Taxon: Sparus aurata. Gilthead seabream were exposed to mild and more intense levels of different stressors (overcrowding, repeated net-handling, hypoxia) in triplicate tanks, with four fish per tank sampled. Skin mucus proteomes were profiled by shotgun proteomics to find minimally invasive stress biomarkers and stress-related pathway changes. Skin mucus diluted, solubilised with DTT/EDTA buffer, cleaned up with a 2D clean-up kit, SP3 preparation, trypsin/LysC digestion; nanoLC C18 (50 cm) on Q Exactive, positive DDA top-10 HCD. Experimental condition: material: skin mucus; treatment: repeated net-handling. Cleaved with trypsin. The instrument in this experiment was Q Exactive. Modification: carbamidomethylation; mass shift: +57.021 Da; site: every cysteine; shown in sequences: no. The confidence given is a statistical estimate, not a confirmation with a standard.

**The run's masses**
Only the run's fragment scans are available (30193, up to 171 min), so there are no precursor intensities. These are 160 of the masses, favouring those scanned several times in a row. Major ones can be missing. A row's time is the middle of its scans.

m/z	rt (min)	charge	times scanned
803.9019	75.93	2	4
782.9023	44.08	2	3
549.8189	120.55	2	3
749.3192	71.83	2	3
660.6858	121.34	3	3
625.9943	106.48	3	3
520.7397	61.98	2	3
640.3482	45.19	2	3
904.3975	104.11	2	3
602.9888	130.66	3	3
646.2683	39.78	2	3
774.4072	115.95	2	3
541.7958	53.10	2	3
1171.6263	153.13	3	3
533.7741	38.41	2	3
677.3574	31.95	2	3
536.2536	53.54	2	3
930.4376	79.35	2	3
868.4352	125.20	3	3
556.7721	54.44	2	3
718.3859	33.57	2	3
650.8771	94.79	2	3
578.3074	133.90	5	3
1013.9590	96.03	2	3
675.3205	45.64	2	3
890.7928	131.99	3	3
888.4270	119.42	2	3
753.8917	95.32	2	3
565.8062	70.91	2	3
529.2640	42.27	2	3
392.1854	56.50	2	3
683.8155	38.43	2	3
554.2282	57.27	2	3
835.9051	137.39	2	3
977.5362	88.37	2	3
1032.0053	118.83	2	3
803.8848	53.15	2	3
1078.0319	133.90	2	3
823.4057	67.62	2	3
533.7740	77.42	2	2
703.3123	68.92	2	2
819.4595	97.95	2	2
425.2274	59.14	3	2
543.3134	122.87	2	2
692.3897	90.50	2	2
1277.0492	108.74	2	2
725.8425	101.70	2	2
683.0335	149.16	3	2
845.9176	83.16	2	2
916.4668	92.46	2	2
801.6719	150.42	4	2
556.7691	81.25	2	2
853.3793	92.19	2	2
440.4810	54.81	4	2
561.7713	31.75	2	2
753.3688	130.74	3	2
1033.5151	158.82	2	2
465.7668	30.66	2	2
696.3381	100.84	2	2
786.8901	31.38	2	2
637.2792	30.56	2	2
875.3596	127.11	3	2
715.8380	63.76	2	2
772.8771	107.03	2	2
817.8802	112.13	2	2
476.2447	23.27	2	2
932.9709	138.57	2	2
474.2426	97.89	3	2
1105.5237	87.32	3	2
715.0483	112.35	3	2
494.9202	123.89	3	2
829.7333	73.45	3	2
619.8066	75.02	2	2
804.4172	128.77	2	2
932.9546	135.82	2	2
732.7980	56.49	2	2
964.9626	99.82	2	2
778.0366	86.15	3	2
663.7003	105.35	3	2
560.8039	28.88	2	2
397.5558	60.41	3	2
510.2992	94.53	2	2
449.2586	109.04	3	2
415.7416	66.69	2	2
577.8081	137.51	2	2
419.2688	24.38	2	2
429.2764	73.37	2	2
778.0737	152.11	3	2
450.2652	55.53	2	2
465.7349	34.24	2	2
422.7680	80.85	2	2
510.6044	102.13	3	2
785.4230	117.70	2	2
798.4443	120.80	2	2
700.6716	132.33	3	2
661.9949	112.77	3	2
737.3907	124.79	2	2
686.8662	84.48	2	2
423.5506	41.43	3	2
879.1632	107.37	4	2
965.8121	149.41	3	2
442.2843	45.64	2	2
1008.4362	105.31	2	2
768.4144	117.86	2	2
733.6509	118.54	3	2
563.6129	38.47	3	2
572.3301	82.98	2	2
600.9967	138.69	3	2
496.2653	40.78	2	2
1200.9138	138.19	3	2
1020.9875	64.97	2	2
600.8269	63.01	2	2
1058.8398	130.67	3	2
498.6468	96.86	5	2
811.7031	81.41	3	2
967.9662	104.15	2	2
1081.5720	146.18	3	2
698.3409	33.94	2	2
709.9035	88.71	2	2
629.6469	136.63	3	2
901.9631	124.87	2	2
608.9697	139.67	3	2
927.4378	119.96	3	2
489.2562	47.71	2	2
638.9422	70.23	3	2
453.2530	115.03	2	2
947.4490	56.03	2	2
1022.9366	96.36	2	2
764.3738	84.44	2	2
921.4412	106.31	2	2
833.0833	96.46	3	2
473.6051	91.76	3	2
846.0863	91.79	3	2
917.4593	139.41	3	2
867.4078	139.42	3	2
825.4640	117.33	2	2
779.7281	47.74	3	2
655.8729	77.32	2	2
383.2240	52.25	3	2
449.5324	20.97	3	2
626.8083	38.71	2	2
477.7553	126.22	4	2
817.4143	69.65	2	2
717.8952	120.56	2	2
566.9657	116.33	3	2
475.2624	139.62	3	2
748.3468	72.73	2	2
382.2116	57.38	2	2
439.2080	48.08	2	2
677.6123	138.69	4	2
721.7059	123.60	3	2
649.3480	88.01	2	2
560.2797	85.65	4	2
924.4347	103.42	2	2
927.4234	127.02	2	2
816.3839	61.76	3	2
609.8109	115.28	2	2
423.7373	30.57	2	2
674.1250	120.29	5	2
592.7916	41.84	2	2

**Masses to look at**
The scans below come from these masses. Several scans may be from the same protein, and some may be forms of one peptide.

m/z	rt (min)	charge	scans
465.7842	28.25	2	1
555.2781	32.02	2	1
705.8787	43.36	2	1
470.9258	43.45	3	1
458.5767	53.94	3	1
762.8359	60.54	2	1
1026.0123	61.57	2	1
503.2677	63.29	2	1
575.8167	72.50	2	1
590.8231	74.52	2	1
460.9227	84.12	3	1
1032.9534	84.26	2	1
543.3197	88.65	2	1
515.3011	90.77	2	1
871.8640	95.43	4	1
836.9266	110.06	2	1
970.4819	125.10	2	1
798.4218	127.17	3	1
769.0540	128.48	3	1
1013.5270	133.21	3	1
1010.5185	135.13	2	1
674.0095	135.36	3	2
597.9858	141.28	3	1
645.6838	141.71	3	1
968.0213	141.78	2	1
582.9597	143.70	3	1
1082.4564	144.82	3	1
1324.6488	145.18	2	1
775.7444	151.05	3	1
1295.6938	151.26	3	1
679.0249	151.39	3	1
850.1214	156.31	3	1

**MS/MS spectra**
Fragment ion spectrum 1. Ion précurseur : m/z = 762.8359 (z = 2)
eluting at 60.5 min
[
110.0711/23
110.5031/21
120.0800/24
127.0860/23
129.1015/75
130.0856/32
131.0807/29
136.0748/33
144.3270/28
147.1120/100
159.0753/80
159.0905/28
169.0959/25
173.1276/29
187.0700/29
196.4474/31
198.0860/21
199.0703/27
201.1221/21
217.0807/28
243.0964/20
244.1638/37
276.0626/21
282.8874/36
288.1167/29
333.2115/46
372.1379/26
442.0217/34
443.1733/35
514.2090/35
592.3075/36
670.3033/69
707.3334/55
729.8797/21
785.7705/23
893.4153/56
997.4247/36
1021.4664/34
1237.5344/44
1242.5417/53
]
Fragment matches: y_1 = 147.1120, y_3 = 333.2115, y_5 = 592.3075, y_6 = 707.3334, y_7 = 893.4153, y_8 = 1021.4664, y_10 = 1237.5344, b_2 = 159.0753, b_3 = 288.1167, y_1-18 = 129.1015, y_1-17 = 130.0856, a_2 = 131.0807, immonium W = 159.0905
Rank 1: TGESEQWDCVSVK (high, 99%)

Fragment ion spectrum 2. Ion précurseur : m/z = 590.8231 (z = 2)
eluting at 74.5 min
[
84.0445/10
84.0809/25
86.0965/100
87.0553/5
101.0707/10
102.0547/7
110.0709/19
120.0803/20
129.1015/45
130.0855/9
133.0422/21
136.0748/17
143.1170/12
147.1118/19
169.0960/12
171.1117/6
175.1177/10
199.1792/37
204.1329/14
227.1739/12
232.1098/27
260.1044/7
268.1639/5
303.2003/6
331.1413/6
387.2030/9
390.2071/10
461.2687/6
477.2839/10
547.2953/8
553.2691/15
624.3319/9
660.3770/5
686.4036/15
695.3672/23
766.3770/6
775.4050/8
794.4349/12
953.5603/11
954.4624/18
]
Fragment matches: y_1 = 147.1118, y_2 = 204.1329, y_3 = 303.2003, y_5 = 461.2687, y_6 = 624.3319, y_7 = 695.3672, y_8 = 794.4349, y_9 = 954.4624, b_2 = 227.1739, b_3 = 387.2030, y_1-18 = 129.1015, y_1-17 = 130.0855, a_2 = 199.1792, int. VA-28 = 143.1170, int. VA = 171.1117, int. CV-28 = 232.1098, int. CV = 260.1044, int. CVA = 331.1413, immonium K-17 = 84.0809, immonium L/I = 86.0965, immonium C(cam) = 133.0422, immonium Y = 136.0748
Rank 1: LLCVAYSAVGK (high, 99%)

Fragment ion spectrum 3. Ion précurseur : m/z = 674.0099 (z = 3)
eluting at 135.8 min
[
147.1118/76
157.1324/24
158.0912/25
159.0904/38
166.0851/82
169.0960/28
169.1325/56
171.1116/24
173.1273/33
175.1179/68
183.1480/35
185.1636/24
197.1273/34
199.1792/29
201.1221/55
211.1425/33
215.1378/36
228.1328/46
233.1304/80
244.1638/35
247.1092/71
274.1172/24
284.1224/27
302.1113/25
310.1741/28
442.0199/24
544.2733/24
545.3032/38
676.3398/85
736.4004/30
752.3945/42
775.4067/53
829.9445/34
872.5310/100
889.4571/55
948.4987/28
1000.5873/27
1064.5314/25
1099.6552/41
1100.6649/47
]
Fragment matches: y_1 = 175.1179, y_4 = 545.3032, y_5 = 676.3398, y_6 = 775.4067, b_2 = 228.1328, y_1-17 = 158.0912, b_12-18 = 1064.5314
Rank 1: LNAGEVLVGDGGYVMQLER (low, 60%); LNAGEVIVGDGGYVMQLER (very low, 25%)
The I/L forms fit the peaks equally well.

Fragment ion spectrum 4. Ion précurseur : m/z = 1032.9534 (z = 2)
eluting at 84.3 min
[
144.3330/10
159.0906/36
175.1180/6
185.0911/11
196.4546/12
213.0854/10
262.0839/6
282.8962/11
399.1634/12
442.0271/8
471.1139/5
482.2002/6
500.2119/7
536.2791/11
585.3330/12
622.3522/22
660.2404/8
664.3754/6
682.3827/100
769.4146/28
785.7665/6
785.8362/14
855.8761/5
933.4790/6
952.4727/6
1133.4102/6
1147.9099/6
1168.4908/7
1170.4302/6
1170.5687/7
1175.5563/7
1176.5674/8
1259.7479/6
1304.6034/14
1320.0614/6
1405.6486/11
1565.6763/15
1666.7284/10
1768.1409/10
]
Fragment matches: y_5 = 585.3330, y_6 = 682.3827, y_7 = 769.4146, y_10 = 1175.5563, y_11 = 1304.6034, y_12 = 1405.6486, y_13 = 1565.6763, y_14 = 1666.7284, b_2 = 213.0854, b_3 = 399.1634, b_4 = 500.2119, b_5 = 660.2404, b_9 = 1133.4102, b_4-18 = 482.2002, a_2 = 185.0911, int. TC = 262.0839, int. PPQNV = 536.2791, immonium W = 159.0906, y_10 iso1 = 1176.5674
Rank 1: DPWTCTEDQYSPPQNVK (high, 99%)

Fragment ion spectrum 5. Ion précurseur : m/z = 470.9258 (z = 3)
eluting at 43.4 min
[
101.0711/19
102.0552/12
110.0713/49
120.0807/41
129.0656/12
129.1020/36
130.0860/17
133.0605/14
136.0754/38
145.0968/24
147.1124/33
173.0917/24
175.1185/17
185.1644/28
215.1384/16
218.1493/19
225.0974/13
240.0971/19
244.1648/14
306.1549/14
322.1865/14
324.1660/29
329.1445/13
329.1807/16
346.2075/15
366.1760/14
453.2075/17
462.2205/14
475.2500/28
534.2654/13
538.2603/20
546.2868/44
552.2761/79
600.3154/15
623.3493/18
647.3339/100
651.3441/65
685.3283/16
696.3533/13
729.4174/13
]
Fragment matches: y_1 = 147.1124, y_2 = 218.1493, y_3 = 346.2075, y_4 = 475.2500, y_5 = 546.2868, y_6 = 647.3339, b_3 = 324.1660, b_5 = 552.2761, b_6 = 651.3441, y_1-18 = 129.1020, y_1-17 = 130.0860, y_3-17 = 329.1807, b_3-18 = 306.1549, b_5-18 = 534.2654, a_6 = 623.3493, int. TA-28 = 145.0968, int. TA = 173.0917, int. IT = 215.1384, int. SH = 225.0974, int. AEQ = 329.1445, int. HID = 366.1760, int. SHID = 453.2075, immonium Q = 101.0711, immonium E = 102.0552, immonium H = 110.0713
Rank 1: VSHIDVITAEQAK (high, 99%)

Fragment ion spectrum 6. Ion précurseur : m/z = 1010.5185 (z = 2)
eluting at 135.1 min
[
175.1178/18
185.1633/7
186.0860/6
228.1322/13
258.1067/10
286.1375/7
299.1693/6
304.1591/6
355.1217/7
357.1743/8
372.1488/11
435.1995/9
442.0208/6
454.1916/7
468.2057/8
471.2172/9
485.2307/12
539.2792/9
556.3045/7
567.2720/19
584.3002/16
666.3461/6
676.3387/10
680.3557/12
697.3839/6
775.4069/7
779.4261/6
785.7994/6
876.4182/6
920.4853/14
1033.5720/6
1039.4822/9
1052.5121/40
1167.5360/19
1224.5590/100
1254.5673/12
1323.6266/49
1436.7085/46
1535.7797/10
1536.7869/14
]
Fragment matches: y_1 = 175.1178, y_2 = 304.1591, y_5 = 676.3387, y_6 = 775.4069, y_9 = 1052.5121, y_10 = 1167.5360, y_11 = 1224.5590, y_12 = 1323.6266, y_13 = 1436.7085, y_14 = 1535.7797, b_2 = 228.1322, b_3 = 299.1693, b_5 = 485.2307, b_6 = 584.3002, b_7 = 697.3839, b_5-17 = 468.2057, b_6-17 = 567.2720, b_7-17 = 680.3557, b_8-17 = 779.4261, a_6 = 556.3045, int. NA = 186.0860, int. AGE = 258.1067, int. GEV = 286.1375, int. AGEV = 357.1743, int. NAGE = 372.1488, y_14 iso1 = 1536.7869
Rank 1: LNAGEVLVGDGGYVMQLER (low, 60%); LNAGEVIVGDGGYVMQLER (very low, 25%)
The I/L forms fit the peaks equally well.

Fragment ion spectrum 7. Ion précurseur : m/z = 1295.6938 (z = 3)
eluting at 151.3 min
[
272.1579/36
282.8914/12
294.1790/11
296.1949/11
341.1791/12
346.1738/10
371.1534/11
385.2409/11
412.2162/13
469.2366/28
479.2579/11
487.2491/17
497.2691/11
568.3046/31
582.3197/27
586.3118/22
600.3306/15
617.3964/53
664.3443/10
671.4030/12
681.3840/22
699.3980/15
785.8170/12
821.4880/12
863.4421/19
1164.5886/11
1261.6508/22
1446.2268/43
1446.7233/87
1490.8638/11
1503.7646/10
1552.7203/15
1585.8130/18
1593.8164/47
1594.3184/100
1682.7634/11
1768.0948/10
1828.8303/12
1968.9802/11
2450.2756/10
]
Fragment matches: y_2 = 294.1790, y_5 = 617.3964, y_7 = 821.4880, y_13 = 1503.7646, y_17 = 1968.9802, y_22 = 2450.2756, y_27^2 = 1446.2268, y_30^2 = 1593.8164, b_3 = 272.1579, b_4 = 385.2409, b_7 = 600.3306, b_8 = 699.3980, b_7-18 = 582.3197, b_8-18 = 681.3840, a_8 = 671.4030, int. VPV = 296.1949, int. PGTD = 371.1534, y_27^2 iso1 = 1446.7233, y_30^2 iso1 = 1594.3184
Rank 1: SLAISAGVPVVPGTDAPIASLHEAQAFAETYGFPIIFK (fairly high, 90%)

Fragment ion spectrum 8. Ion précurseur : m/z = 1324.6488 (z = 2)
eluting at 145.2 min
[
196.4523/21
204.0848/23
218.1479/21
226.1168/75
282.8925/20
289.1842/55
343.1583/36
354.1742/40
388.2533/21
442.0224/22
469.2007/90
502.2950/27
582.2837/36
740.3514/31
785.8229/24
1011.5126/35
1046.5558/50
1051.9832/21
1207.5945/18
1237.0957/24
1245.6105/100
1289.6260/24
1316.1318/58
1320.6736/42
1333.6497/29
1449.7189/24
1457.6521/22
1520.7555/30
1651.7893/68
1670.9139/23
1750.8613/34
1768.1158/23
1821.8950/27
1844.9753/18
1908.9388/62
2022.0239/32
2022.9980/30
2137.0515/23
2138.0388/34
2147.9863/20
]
Fragment matches: none made
Rank 1: no confident match

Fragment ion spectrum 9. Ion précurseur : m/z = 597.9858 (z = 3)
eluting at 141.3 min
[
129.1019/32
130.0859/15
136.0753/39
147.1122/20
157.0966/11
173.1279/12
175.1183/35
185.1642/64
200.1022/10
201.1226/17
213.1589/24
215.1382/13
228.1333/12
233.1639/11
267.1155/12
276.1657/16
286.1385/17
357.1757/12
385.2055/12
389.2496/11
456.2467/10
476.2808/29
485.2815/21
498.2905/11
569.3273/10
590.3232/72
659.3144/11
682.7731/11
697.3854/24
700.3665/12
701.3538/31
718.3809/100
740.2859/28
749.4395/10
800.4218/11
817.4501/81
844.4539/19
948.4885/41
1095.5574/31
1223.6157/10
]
Fragment matches: y_1 = 175.1183, y_2 = 276.1657, y_3 = 389.2496, y_4 = 476.2808, y_5 = 590.3232, y_6 = 718.3809, y_7 = 817.4501, y_8 = 948.4885, y_9 = 1095.5574, y_10 = 1223.6157, b_2 = 213.1589, b_4 = 385.2055, b_5 = 498.2905, b_6 = 569.3273, b_7 = 697.3854, b_8 = 844.4539, y_6-18 = 700.3665, y_6-17 = 701.3538, y_7-17 = 800.4218, a_2 = 185.1642, int. VG-28 = 129.1019, int. VG = 157.0966, int. SL-28 = 173.1279, int. AQ = 200.1022, int. SL = 201.1226, int. LT = 215.1382, int. VQ = 228.1333, int. GDL = 286.1385, int. GDLA = 357.1757
Rank 1: IVGDLAQFMVQNSLTR (high, 99%)

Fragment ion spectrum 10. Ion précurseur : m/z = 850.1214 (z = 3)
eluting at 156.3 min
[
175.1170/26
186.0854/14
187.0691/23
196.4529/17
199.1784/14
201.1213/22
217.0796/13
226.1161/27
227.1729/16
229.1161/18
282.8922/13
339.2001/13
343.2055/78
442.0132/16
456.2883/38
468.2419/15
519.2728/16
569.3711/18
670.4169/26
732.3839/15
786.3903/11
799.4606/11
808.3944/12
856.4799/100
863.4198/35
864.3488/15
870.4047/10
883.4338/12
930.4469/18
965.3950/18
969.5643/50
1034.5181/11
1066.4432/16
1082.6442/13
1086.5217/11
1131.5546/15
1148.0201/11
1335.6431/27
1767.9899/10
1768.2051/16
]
Fragment matches: y_1 = 175.1170, y_3 = 343.2055, y_4 = 456.2883, y_5 = 569.3711, y_6 = 670.4169, y_7 = 799.4606, y_8 = 856.4799, y_9 = 969.5643, y_10 = 1082.6442, b_11 = 1131.5546, b_13 = 1335.6431, int. GQ = 186.0854, int. GE = 187.0691, int. LI-28 = 199.1784, int. VT = 201.1213, int. TD = 217.0796, int. QP = 226.1161, int. LI = 227.1729, int. DI = 229.1161
Rank 1: ATGQPVTFTDIFGMLIGETLIPAR (fairly high, 90%)

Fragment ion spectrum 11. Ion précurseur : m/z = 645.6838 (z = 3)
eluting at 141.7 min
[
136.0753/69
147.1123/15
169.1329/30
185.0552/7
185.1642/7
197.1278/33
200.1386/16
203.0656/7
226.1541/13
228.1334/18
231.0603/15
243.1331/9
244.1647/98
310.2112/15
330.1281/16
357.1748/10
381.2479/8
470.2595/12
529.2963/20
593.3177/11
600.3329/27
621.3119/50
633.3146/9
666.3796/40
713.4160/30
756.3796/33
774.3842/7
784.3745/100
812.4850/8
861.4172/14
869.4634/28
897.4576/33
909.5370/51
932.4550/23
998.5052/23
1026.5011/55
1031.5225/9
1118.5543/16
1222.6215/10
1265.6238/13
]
Fragment matches: y_1 = 147.1123, y_2 = 244.1647, y_5 = 529.2963, y_6 = 600.3329, y_7 = 713.4160, y_8 = 812.4850, y_9 = 909.5370, b_5 = 621.3119, b_6 = 784.3745, b_7 = 897.4576, b_8 = 1026.5011, b_10 = 1222.6215, y_2-18 = 226.1541, a_5 = 593.3177, a_6 = 756.3796, a_7 = 869.4634, a_8 = 998.5052, int. PV-28 = 169.1329, int. PV = 197.1278, int. IE = 243.1331, int. PVI = 310.2112, int. AGLD = 357.1748, int. PVIA = 381.2479, immonium Y = 136.0753
Rank 1: RFGPYYIEPVIAGLDPK (high, 99%)

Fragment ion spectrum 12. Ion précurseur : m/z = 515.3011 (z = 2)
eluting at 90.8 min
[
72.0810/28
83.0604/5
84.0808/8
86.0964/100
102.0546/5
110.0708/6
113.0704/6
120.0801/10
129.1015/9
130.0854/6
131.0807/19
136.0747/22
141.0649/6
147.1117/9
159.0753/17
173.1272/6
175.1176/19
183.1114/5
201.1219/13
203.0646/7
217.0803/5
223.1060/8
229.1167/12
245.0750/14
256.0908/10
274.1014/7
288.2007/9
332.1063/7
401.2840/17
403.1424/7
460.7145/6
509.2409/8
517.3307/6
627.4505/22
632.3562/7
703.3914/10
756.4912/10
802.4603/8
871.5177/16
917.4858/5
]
Fragment matches: y_1 = 175.1176, y_2 = 288.2007, y_3 = 401.2840, y_5 = 627.4505, y_6 = 756.4912, y_7 = 871.5177, b_2 = 159.0753, b_3 = 274.1014, b_4 = 403.1424, b_2-18 = 141.0649, b_3-18 = 256.0908, a_2 = 131.0807, int. SD = 203.0646, int. DE-28 = 217.0803, int. DE = 245.0750, int. SDE = 332.1063, immonium L/I = 86.0964, immonium E = 102.0546
Rank 1: ASDEILLLR (high, 99%)

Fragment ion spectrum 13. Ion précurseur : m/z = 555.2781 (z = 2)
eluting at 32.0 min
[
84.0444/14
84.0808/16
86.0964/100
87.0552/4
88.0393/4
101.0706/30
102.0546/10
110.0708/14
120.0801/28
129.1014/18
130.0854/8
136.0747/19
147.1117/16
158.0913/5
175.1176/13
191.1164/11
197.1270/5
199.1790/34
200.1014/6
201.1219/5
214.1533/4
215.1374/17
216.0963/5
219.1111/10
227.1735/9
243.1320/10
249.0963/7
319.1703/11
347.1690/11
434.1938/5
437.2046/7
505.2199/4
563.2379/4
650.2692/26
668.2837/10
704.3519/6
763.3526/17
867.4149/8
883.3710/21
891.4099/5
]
Fragment matches: y_1 = 147.1117, y_4 = 505.2199, y_5 = 668.2837, y_7 = 883.3710, b_2 = 227.1735, y_1-18 = 129.1014, y_1-17 = 130.0854, y_5-18 = 650.2692, a_2 = 199.1790, int. LS = 201.1219, int. SQ = 216.0963, immonium E-18 = 84.0444, immonium K-17 = 84.0808, immonium L/I = 86.0964, immonium N = 87.0552, immonium D = 88.0393, immonium Q = 101.0706, immonium E = 102.0546, immonium Y = 136.0747
Rank 1: LLSQYDNEK (fairly high, 85%); ILSQYDNEK (very low, 10%)
The I/L forms fit the peaks equally well.

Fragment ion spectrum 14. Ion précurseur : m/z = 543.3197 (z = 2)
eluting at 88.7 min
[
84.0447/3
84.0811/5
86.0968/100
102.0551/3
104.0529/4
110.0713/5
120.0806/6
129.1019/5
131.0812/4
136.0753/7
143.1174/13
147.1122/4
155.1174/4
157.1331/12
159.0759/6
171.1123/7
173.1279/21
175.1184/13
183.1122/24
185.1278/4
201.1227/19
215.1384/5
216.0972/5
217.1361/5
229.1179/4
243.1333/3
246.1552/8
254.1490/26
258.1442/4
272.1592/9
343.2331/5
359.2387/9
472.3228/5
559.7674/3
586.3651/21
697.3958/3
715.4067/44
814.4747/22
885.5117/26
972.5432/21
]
Fragment matches: y_1 = 175.1184, y_2 = 246.1552, y_3 = 359.2387, y_4 = 472.3228, y_5 = 586.3651, y_6 = 715.4067, y_7 = 814.4747, y_8 = 885.5117, y_9 = 972.5432, b_2 = 201.1227, b_3 = 272.1592, y_6-18 = 697.3958, b_2-18 = 183.1122, b_3-18 = 254.1490, a_2 = 173.1279, int. SA-28 = 131.0812, int. AV-28 = 143.1174, int. LA-28 = 157.1331, int. SA = 159.0759, int. AV = 171.1123, int. LA = 185.1278, int. VE = 229.1179, int. SAV = 258.1442, immonium E-18 = 84.0447, immonium L/I = 86.0968, immonium E = 102.0551
Rank 1: LSAVENLLAR (high, 99%)

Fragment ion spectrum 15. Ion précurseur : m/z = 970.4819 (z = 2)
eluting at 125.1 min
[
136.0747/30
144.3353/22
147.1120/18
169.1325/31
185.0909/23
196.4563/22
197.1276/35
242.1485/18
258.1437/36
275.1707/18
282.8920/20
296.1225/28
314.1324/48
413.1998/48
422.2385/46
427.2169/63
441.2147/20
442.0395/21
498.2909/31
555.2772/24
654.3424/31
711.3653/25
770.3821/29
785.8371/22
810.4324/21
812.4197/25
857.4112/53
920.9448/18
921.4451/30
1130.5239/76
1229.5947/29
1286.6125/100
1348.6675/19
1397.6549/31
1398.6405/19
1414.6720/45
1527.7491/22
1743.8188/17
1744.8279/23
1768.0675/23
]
Fragment matches: y_1 = 147.1120, y_2 = 275.1707, y_3 = 422.2385, y_6 = 770.3821, y_7 = 857.4112, y_9 = 1130.5239, y_10 = 1229.5947, y_11 = 1286.6125, y_12 = 1414.6720, y_13 = 1527.7491, y_15 = 1743.8188, y_16^2 = 920.9448, b_2 = 197.1276, b_4 = 413.1998, b_6 = 654.3424, b_7 = 711.3653, b_8 = 810.4324, y_2-17 = 258.1437, y_12-17 = 1397.6549, a_2 = 169.1325, int. PS = 185.0909, int. LQ = 242.1485, int. PSE-18 = 296.1225, int. PSE = 314.1324, int. PSEL = 427.2169, int. PSELQ = 555.2772, y_16^2 iso1 = 921.4451, y_15 iso1 = 1744.8279
Rank 1: VPSELQGVCLSSNFFQK (high, 99%)

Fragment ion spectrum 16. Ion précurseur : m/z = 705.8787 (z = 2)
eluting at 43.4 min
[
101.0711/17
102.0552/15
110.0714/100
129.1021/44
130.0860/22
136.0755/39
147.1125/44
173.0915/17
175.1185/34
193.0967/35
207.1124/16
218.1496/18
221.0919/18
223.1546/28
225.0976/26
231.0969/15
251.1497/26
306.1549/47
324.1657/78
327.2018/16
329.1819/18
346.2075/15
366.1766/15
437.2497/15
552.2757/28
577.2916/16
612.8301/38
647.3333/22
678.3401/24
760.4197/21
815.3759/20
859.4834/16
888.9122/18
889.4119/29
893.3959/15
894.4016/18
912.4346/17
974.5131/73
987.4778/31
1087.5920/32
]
The same neutral mass as scan 5, at another charge and at about the same time. Recurring here: that scan's b_3, b_5, y_1, y_2, y_3 and y_6.
Fragment matches: y_1 = 147.1125, y_2 = 218.1496, y_3 = 346.2075, y_6 = 647.3333, y_7 = 760.4197, y_8 = 859.4834, y_9 = 974.5131, y_10 = 1087.5920, y_11^2 = 612.8301, b_3 = 324.1657, b_4 = 437.2497, b_5 = 552.2757, y_1-18 = 129.1021, y_1-17 = 130.0860, y_3-17 = 329.1819, b_3-18 = 306.1549, int. TA = 173.0915, int. HI-28 = 223.1546, int. SH = 225.0976, int. HI = 251.1497, int. HID = 366.1766, immonium Q = 101.0711, immonium E = 102.0552, immonium H = 110.0714
Rank 1: VSHIDVITAEQAK (fairly high, 90%)

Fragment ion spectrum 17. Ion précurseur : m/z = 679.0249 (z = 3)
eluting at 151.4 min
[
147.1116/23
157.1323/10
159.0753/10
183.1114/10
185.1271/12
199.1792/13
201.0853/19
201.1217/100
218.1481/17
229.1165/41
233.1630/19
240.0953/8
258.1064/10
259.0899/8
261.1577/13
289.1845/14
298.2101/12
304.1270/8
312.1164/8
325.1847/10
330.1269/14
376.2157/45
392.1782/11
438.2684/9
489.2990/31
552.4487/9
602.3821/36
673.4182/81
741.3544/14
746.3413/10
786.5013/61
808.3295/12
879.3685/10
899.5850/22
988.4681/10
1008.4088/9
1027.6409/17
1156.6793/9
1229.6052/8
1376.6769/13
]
Fragment matches: y_1 = 147.1116, y_2 = 218.1481, y_3 = 289.1845, y_4 = 376.2157, y_5 = 489.2990, y_6 = 602.3821, y_7 = 673.4182, y_8 = 786.5013, y_9 = 899.5850, y_10 = 1027.6409, y_11 = 1156.6793, b_2 = 229.1165, b_3 = 392.1782, b_7 = 808.3295, b_8 = 879.3685, b_9 = 1008.4088, a_2 = 201.1217, int. IA-28 = 157.1323, int. SA = 159.0753, int. IA = 185.1271, int. AE = 201.0853, int. EQ-18 = 240.0953, int. EQ = 258.1064, int. EE = 259.0899, int. LIA = 298.2101, int. AEE-18 = 312.1164, int. AEE = 330.1269
Rank 1: DLYSAEEAEQLIALISAAK (high, 99%)

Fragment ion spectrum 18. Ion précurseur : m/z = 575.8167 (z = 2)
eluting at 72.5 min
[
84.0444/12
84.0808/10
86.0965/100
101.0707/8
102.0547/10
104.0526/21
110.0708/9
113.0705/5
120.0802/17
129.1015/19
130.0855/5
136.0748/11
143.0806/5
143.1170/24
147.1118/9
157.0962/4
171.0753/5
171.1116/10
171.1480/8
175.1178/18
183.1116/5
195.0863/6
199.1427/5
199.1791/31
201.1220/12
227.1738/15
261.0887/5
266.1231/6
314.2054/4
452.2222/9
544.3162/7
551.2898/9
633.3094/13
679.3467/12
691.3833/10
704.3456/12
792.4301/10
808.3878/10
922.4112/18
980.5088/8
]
Fragment matches: y_1 = 175.1178, y_4 = 544.3162, y_5 = 691.3833, y_6 = 792.4301, y_8 = 980.5088, b_2 = 171.1116, a_2 = 143.1170, immonium Q-17 = 84.0444, immonium L/I = 86.0965, immonium Q = 101.0707, immonium F = 120.0802
Rank 1: GLSTTFQQLR (high, 99%)
Probable second peptide in the scan: GHAYSITGMEQVNYR, 3+, precursor 575.94. Ions: b_2 = 195.0863, b_3 = 266.1231, y_3 = 452.2222, y_4 = 551.2898, y_5 = 679.3467, y_6 = 808.3878

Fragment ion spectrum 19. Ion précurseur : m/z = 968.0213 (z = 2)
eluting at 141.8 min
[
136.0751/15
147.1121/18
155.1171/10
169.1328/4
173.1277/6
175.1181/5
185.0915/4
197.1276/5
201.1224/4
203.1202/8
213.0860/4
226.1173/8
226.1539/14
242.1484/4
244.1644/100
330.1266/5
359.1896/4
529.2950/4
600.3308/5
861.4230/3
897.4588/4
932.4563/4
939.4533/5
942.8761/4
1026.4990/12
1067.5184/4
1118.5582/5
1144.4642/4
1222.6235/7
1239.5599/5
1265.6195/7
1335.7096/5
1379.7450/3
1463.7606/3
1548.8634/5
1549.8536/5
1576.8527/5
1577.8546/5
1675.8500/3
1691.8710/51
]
The same neutral mass as scan 11, at another charge and at about the same time. The peaks in common include scan 11's b_7, b_8, b_10, y_1, y_2, y_5 and y_6.
Fragment matches: y_1 = 147.1121, y_2 = 244.1644, y_3 = 359.1896, y_5 = 529.2950, y_6 = 600.3308, b_7 = 897.4588, b_8 = 1026.4990, b_10 = 1222.6235, b_11 = 1335.7096, b_13 = 1463.7606, b_14 = 1576.8527, b_15 = 1691.8710, y_2-18 = 226.1539, int. PV-28 = 169.1328, int. DP-28 = 185.0915, int. PV = 197.1276, int. DP = 213.0860, int. IAG = 242.1484, immonium Y = 136.0751, b_14 iso1 = 1577.8546
Rank 1: RFGPYYIEPVIAGLDPK (high, 99%)

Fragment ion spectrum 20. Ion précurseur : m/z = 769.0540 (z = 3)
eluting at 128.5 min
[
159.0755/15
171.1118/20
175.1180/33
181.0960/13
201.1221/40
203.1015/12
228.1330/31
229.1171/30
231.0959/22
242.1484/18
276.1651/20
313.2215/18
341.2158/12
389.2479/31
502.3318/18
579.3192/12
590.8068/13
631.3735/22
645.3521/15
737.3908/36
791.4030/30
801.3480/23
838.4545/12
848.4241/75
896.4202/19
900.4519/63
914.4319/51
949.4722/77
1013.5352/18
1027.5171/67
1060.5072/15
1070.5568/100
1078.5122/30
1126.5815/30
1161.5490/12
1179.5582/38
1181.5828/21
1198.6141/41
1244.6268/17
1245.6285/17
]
Fragment matches: y_1 = 175.1180, y_2 = 276.1651, y_3 = 389.2479, y_4 = 502.3318, y_5 = 631.3735, y_6 = 791.4030, y_7 = 848.4241, y_8 = 949.4722, y_9 = 1078.5122, y_10 = 1179.5582, b_2 = 159.0755, b_7 = 801.3480, b_8 = 914.4319, b_9 = 1027.5171, b_10 = 1126.5815, y_9-18 = 1060.5072, y_10-18 = 1161.5490, b_8-18 = 896.4202, int. VT = 201.1221, int. TE-28 = 203.1015, int. TE = 231.0959
Rank 1: SAQFEHTLLVTETGCEILTR (high, 99%)

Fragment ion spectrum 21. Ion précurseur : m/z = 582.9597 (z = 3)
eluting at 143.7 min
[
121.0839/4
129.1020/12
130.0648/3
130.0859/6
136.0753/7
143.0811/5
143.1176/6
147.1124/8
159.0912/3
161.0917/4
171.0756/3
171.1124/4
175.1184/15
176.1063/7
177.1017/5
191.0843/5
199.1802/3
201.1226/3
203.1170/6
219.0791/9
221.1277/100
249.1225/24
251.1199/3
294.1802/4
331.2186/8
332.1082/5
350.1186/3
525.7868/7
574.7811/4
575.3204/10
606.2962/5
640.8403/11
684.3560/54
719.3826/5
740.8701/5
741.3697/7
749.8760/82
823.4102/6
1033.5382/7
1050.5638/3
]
Fragment matches: y_1 = 175.1184, y_2 = 331.2186, y_8 = 1050.5638, y_8^2 = 525.7868, y_9^2 = 575.3204, y_10^2 = 640.8403, y_11^2 = 684.3560, y_12^2 = 749.8760, y_13^2 = 823.4102, b_2 = 249.1225, y_4-17 = 606.2962, y_5-17 = 719.3826, y_8-17 = 1033.5382, y_12-18^2 = 740.8701, y_12-17^2 = 741.3697, a_2 = 221.1277, int. MS-28 = 191.0843, int. MS = 219.0791, int. MSM-18 = 332.1082, int. MSM = 350.1186, immonium Y = 136.0753
Rank 1: TFMSMVSNLLYERR (high, 99%)

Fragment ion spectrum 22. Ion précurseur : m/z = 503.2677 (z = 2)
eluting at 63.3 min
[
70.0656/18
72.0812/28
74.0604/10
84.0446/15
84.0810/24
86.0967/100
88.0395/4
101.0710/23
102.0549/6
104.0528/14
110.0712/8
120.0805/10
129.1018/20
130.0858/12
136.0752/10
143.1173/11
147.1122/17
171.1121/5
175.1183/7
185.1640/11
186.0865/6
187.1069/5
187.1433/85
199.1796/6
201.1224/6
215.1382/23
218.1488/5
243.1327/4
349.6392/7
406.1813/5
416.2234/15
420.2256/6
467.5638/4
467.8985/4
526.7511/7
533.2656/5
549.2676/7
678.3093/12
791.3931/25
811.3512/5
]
Fragment matches: y_1 = 147.1122, y_3 = 420.2256, y_4 = 549.2676, y_5 = 678.3093, y_6 = 791.3931, b_2 = 215.1382, y_1-18 = 129.1018, y_1-17 = 130.0858, a_1 = 74.0604, a_2 = 187.1433, int. LE = 243.1327, immonium E-18 = 84.0446, immonium K-17 = 84.0810, immonium L/I = 86.0967, immonium E = 102.0549
Rank 1: TLLEECLK (high, 99%)

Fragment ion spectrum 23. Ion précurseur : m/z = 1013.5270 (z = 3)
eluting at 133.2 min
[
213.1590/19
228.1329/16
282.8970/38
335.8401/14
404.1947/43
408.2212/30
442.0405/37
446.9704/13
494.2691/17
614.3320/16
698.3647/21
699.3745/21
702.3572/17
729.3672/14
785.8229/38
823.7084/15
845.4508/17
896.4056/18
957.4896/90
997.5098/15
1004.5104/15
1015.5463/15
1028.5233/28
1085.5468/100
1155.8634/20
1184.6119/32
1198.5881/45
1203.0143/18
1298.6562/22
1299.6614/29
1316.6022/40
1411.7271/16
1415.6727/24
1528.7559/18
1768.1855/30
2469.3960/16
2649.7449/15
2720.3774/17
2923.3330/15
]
Fragment matches: y_10 = 957.4896, y_11 = 1028.5233, y_12 = 1085.5468, y_13 = 1184.6119, y_14 = 1298.6562, y_15 = 1411.7271, b_6 = 698.3647, b_13^2 = 729.3672, b_14 = 1528.7559, b_19-17^2 = 997.5098, int. VGA = 228.1329, y_14 iso1 = 1299.6614
Rank 1: KPETELPTSNFNVAVLNVGAPAAGMNAAVR (fairly high, 90%)

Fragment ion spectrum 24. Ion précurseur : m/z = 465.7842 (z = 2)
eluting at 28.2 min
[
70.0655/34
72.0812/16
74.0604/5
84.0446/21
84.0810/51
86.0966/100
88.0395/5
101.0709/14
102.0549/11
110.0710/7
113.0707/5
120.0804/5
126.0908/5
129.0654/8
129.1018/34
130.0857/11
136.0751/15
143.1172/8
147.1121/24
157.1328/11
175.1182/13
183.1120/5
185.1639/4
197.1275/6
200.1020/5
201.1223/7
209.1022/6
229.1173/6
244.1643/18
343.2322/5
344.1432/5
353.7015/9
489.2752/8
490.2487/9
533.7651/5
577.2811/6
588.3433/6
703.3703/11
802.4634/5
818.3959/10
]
Fragment matches: y_1 = 147.1121, y_8 = 802.4634, y_1-18 = 129.1018, y_1-17 = 130.0857, b_2-17 = 183.1120, immonium E-18 = 84.0446, immonium K-17 = 84.0810, immonium L/I = 86.0966, immonium E = 102.0549
Rank 1: KAESLAALK (fairly high, 90%)
Probable second peptide in the scan: IDDVVNTR, 2+, precursor 466.25. Ions: y_1 = 175.1182, b_2 = 229.1173, b_3 = 344.1432, y_4 = 489.2752, y_5 = 588.3433, y_6 = 703.3703, y_7 = 818.3959

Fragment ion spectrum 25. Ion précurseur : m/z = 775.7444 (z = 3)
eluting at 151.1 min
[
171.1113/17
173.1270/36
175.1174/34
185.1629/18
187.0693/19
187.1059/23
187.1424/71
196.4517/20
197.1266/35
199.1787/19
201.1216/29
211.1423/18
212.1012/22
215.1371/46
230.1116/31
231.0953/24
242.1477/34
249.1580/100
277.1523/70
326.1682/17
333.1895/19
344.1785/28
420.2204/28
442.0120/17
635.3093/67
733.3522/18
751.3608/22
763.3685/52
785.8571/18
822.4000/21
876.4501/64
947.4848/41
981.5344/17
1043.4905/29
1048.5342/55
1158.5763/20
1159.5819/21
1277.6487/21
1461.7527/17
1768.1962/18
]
Fragment matches: y_2 = 333.1895, y_3 = 420.2204, y_5 = 635.3093, y_6 = 763.3685, y_7 = 876.4501, y_8 = 947.4848, y_9 = 1048.5342, y_11 = 1277.6487, y_13 = 1461.7527, b_2 = 277.1523, b_6 = 751.3608, y_10-18 = 1158.5763, b_6-18 = 733.3522, a_2 = 249.1580, int. LT-28 = 187.1424, int. LT-18 = 197.1266, int. TQ-18 = 212.1012, int. LT = 215.1371, int. TQ = 230.1116, int. TE = 231.0953, int. LQ = 242.1477, int. TEL-18 = 326.1682, int. TEL = 344.1785, y_10-18 iso1 = 1159.5819
Rank 1: LYMTELIALTQTALQSQSWK (high, 99%)

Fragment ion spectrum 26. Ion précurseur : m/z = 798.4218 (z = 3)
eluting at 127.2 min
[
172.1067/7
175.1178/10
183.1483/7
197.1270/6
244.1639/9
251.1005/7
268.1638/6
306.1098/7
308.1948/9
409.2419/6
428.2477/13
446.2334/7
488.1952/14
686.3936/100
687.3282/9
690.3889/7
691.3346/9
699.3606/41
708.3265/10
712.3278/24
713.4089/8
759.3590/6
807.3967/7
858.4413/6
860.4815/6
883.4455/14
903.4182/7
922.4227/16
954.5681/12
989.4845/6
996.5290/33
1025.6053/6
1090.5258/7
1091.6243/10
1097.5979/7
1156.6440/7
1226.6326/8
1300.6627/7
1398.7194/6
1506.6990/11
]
Fragment matches: y_1 = 175.1178, y_6 = 686.3936, y_8 = 858.4413, y_9 = 989.4845, y_10 = 1090.5258, y_12 = 1300.6627, y_13^2 = 699.3606, b_7 = 687.3282, b_9 = 883.4455, b_10 = 996.5290, int. PV = 197.1270, int. PIG = 268.1638, int. IPP = 308.1948, int. PPIT = 409.2419, int. PSSTD = 488.1952
Rank 1: AKPSSTDPVIPPITMGDPPIGFR (fairly high, 90%)
Probable second peptide in the scan: QAPQTIHLPTGDTLDVFDAAER, 3+, precursor 799.07. Ions: y_4 = 446.2334, y_6 = 708.3265, y_7 = 807.3967, y_8 = 922.4227, y_14 = 1506.6990

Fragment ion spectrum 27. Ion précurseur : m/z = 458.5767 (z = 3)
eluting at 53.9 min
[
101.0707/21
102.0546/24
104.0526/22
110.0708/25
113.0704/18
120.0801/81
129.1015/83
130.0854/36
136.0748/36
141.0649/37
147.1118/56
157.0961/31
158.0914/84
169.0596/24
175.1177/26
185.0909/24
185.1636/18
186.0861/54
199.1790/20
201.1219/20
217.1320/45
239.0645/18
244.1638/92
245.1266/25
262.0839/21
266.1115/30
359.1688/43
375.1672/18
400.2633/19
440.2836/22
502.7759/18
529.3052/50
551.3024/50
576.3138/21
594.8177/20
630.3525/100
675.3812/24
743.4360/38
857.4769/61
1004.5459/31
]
Fragment matches: y_1 = 147.1118, y_2 = 244.1638, y_3 = 400.2633, y_4 = 529.3052, y_5 = 630.3525, y_6 = 743.4360, y_7 = 857.4769, y_8 = 1004.5459, y_8^2 = 502.7759, y_9^2 = 551.3024, y_10^2 = 594.8177, b_2 = 186.0861, y_1-18 = 129.1015, y_1-17 = 130.0854, b_2-17 = 169.0596, a_2 = 158.0914, int. SP-28 = 157.0961, int. SP = 185.0909, int. PF-28 = 217.1320, int. PF = 245.1266, int. PFN = 359.1688, immonium E = 102.0546, immonium F = 120.0801
Rank 1: NASPFNLTERPK (high, 99%)

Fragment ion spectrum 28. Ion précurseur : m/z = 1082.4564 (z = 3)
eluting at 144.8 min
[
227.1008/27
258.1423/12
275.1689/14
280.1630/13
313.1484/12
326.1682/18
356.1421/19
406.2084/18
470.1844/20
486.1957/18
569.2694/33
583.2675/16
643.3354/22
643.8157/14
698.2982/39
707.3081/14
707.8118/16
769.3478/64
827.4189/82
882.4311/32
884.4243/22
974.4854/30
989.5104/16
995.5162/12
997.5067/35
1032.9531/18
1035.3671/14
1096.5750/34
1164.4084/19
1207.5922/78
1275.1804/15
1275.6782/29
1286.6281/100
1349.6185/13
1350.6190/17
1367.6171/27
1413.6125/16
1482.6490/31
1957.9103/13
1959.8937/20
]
Fragment matches: y_2 = 275.1689, y_3 = 406.2084, y_4 = 569.2694, y_6 = 769.3478, y_7 = 882.4311, y_8 = 995.5162, y_10 = 1207.5922, y_11 = 1367.6171, y_12 = 1482.6490, y_17^2 = 1032.9531, y_2-17 = 258.1423, y_11-18 = 1349.6185, b_9-17 = 1035.3671, b_10-17 = 1164.4084, int. PDL = 326.1682, int. EPE = 356.1421, int. PEEN = 470.1844, int. LDCP = 486.1957, int. PEENL = 583.2675, y_11-18 iso1 = 1350.6190
Rank 1: GFSDEDNTWEPEENLDCPDLIAEYMQK (fairly high, 90%)
Probable second peptide in the scan: HMSSILGSALVTSPLCDGMPTNFPSPEELR, 3+, precursor 1081.85. Ions: y_5 = 643.3354, y_7 = 827.4189, b_9 = 884.4243, y_8 = 974.4854, b_10 = 997.5067, b_11 = 1096.5750, y_11 = 1286.6281, b_19 = 1957.9103

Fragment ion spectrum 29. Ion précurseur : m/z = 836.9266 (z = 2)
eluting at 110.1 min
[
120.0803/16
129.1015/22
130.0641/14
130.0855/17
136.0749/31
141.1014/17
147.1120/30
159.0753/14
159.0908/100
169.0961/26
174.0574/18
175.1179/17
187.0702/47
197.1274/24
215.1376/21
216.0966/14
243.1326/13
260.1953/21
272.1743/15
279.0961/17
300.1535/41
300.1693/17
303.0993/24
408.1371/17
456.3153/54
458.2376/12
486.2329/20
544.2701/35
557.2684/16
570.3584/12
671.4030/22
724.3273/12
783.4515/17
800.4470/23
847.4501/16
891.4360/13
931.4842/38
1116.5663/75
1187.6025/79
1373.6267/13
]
Fragment matches: y_1 = 147.1120, y_2 = 260.1953, y_4 = 456.3153, y_5 = 570.3584, y_6 = 671.4030, y_7 = 800.4470, y_8 = 931.4842, y_10 = 1116.5663, y_11 = 1187.6025, b_2 = 187.0702, b_3 = 300.1535, b_4 = 486.2329, b_5 = 557.2684, y_1-18 = 129.1015, y_1-17 = 130.0855, a_2 = 159.0753, a_4 = 458.2376, int. PV = 197.1274, int. EL-28 = 215.1376, int. TN = 216.0966, int. EL = 243.1326, int. LW-28 = 272.1743, int. LW = 300.1693, immonium W = 159.0908
Rank 1: GELWAGQMETNPVLK (fairly high, 90%)

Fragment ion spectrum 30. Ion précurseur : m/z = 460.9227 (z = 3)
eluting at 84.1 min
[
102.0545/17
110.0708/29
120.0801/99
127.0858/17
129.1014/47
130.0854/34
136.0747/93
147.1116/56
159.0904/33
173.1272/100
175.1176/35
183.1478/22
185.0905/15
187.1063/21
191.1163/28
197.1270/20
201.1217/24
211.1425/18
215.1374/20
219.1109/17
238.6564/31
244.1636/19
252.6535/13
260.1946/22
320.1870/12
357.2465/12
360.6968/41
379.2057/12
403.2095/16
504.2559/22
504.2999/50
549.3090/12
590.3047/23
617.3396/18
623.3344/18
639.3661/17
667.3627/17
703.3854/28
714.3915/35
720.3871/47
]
Fragment matches: y_1 = 175.1176, y_3 = 403.2095, y_4 = 504.2559, y_5 = 617.3396, y_6 = 714.3915, b_4 = 504.2999, b_4^2 = 252.6535, b_5 = 667.3627, b_2-17^2 = 127.0858, a_5 = 639.3661, immonium H = 110.0708, immonium Y = 136.0747
Rank 1: LRPHYPLTPMR (high, 99%)

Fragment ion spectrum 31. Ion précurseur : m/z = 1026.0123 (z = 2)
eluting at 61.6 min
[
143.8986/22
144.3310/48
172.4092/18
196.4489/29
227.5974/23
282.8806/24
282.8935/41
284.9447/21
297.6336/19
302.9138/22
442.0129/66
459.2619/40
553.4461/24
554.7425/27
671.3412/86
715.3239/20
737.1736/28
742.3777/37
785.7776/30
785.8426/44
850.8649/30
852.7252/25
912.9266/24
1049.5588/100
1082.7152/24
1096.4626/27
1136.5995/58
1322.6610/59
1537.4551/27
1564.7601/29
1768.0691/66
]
Fragment matches: y_4 = 459.2619, y_6 = 671.3412, y_7 = 742.3777, y_10 = 1049.5588, y_11 = 1136.5995, y_13 = 1322.6610, y_15 = 1564.7601
Rank 1: GTAVSANQGESPPLAPDVANR (fairly high, 90%)

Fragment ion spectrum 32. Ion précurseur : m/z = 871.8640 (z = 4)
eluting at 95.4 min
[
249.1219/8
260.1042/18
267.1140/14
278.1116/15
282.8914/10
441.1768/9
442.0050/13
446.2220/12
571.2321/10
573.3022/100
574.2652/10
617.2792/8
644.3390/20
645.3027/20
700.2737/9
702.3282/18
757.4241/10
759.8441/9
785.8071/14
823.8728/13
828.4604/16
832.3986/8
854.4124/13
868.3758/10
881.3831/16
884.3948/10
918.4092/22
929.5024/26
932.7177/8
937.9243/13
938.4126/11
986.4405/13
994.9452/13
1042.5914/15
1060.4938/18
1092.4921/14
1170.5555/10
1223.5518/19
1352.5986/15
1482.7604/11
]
Fragment matches: y_7 = 868.3758, y_10^2 = 617.2792, y_12^2 = 702.3282, y_13^2 = 759.8441, y_14^2 = 823.8728, y_15^2 = 881.3831, y_16^2 = 937.9243, y_17^2 = 994.9452, y_17-17^2 = 986.4405
Rank 1: YTFTCPYCNCQNLDQDGLVEHCTSHHAR picked at isotope +1 (medium, 75%); YTFTCPYCN(deam)CQNLDQDGLVEHCTSHHAR (very low, 10%)
The extra dalton could be deamidation or an isotope peak.

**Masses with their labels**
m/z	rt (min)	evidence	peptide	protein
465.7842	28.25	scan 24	KAESLAALK	SRRT
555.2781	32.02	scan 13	LLSQYDNEK	FMNL1
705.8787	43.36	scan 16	VSHIDVITAEQAK	SMC3
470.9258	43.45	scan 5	VSHIDVITAEQAK	SMC3
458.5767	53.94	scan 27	NASPFNLTERPK	ECPAS
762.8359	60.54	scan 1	TGESEQWDCVSVK	ECPAS
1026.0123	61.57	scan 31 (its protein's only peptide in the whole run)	GTAVSANQGESPPLAPDVANR	SPATA20 (rests on one peptide)
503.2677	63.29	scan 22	TLLEECLK	capn12
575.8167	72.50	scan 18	GLSTTFQQLR	ifi44g
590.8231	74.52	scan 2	LLCVAYSAVGK	ECPAS
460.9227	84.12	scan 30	LRPHYPLTPMR	METAP1
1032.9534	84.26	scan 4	DPWTCTEDQYSPPQNVK	ECPAS
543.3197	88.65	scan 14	LSAVENLLAR	ECPAS
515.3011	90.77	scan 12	ASDEILLLR	capn12
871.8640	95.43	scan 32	YTFTCPYCNCQNLDQDGLVEHCTSHHAR picked at isotope +1 (uncertain)	RNF114
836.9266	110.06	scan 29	GELWAGQMETNPVLK	SRRT
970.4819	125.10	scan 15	VPSELQGVCLSSNFFQK	capn12
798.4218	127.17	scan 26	AKPSSTDPVIPPITMGDPPIGFR	Pyruvate carboxylase (A0A671YZ76)
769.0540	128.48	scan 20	SAQFEHTLLVTETGCEILTR	METAP1
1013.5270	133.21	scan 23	KPETELPTSNFNVAVLNVGAPAAGMNAAVR	PFKP
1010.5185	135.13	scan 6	LNAGEVLVGDGGYVMQLER (I or L uncertain)	Betaine--homocysteine S-methyltransferase 1-like (A0A671UZA2)
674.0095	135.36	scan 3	LNAGEVLVGDGGYVMQLER (I or L uncertain)	Betaine--homocysteine S-methyltransferase 1-like (A0A671UZA2)
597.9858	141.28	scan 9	IVGDLAQFMVQNSLTR	Pyruvate carboxylase (A0A671YZ76)
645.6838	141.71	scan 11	RFGPYYIEPVIAGLDPK	PSMB3
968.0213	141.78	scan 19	RFGPYYIEPVIAGLDPK	PSMB3
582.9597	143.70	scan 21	TFMSMVSNLLYERR	PSMB3
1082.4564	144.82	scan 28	GFSDEDNTWEPEENLDCPDLIAEYMQK	a variant or close relative of CBX3
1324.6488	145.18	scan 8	unassigned	-
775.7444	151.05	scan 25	LYMTELIALTQTALQSQSWK	ECPAS
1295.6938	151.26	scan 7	SLAISAGVPVVPGTDAPIASLHEAQAFAETYGFPIIFK	Pyruvate carboxylase (A0A671YZ76)
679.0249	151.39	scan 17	DLYSAEEAEQLIALISAAK	ogal
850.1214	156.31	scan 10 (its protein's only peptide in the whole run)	ATGQPVTFTDIFGMLIGETLIPAR	PLA2G4A (rests on one peptide)

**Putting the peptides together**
- Scans 1, 2, 4, 14, 25 and 27: 6 peptides of Ecm29 proteasome adaptor and scaffold (ECPAS, A0A671YGC5). These scans cover residues 173-184, 432-442, 856-865, 936-952, 1539-1558 and 1810-1822 of its 1857 residues.
- Scans 7, 9 and 26: 3 peptides of Pyruvate carboxylase (PC, A0A671YZ76). These scans cover residues 164-201, 527-549 and 920-935 of its 1186 residues.
- Scans 11, 19 and 21: 2 peptides of Proteasome subunit beta (PSMB3, A0A671TMQ0). These scans cover residues 83-112 of its 202 residues.
- Scans 12, 15 and 22: 3 peptides of Calpain 12 (capn12, A0A671VZW4). These scans cover residues 35-42, 274-282 and 476-492 of its 733 residues.
- Scans 20 and 30: 2 peptides of Methionine aminopeptidase (METAP1, A0A671WVP5). These scans cover residues 94-104 and 361-380 of its 394 residues.
- Scans 24 and 29: 2 peptides of Serrate, RNA effector molecule (SRRT, A0A671VFC3). These scans cover residues 202-210 and 566-580 of its 867 residues.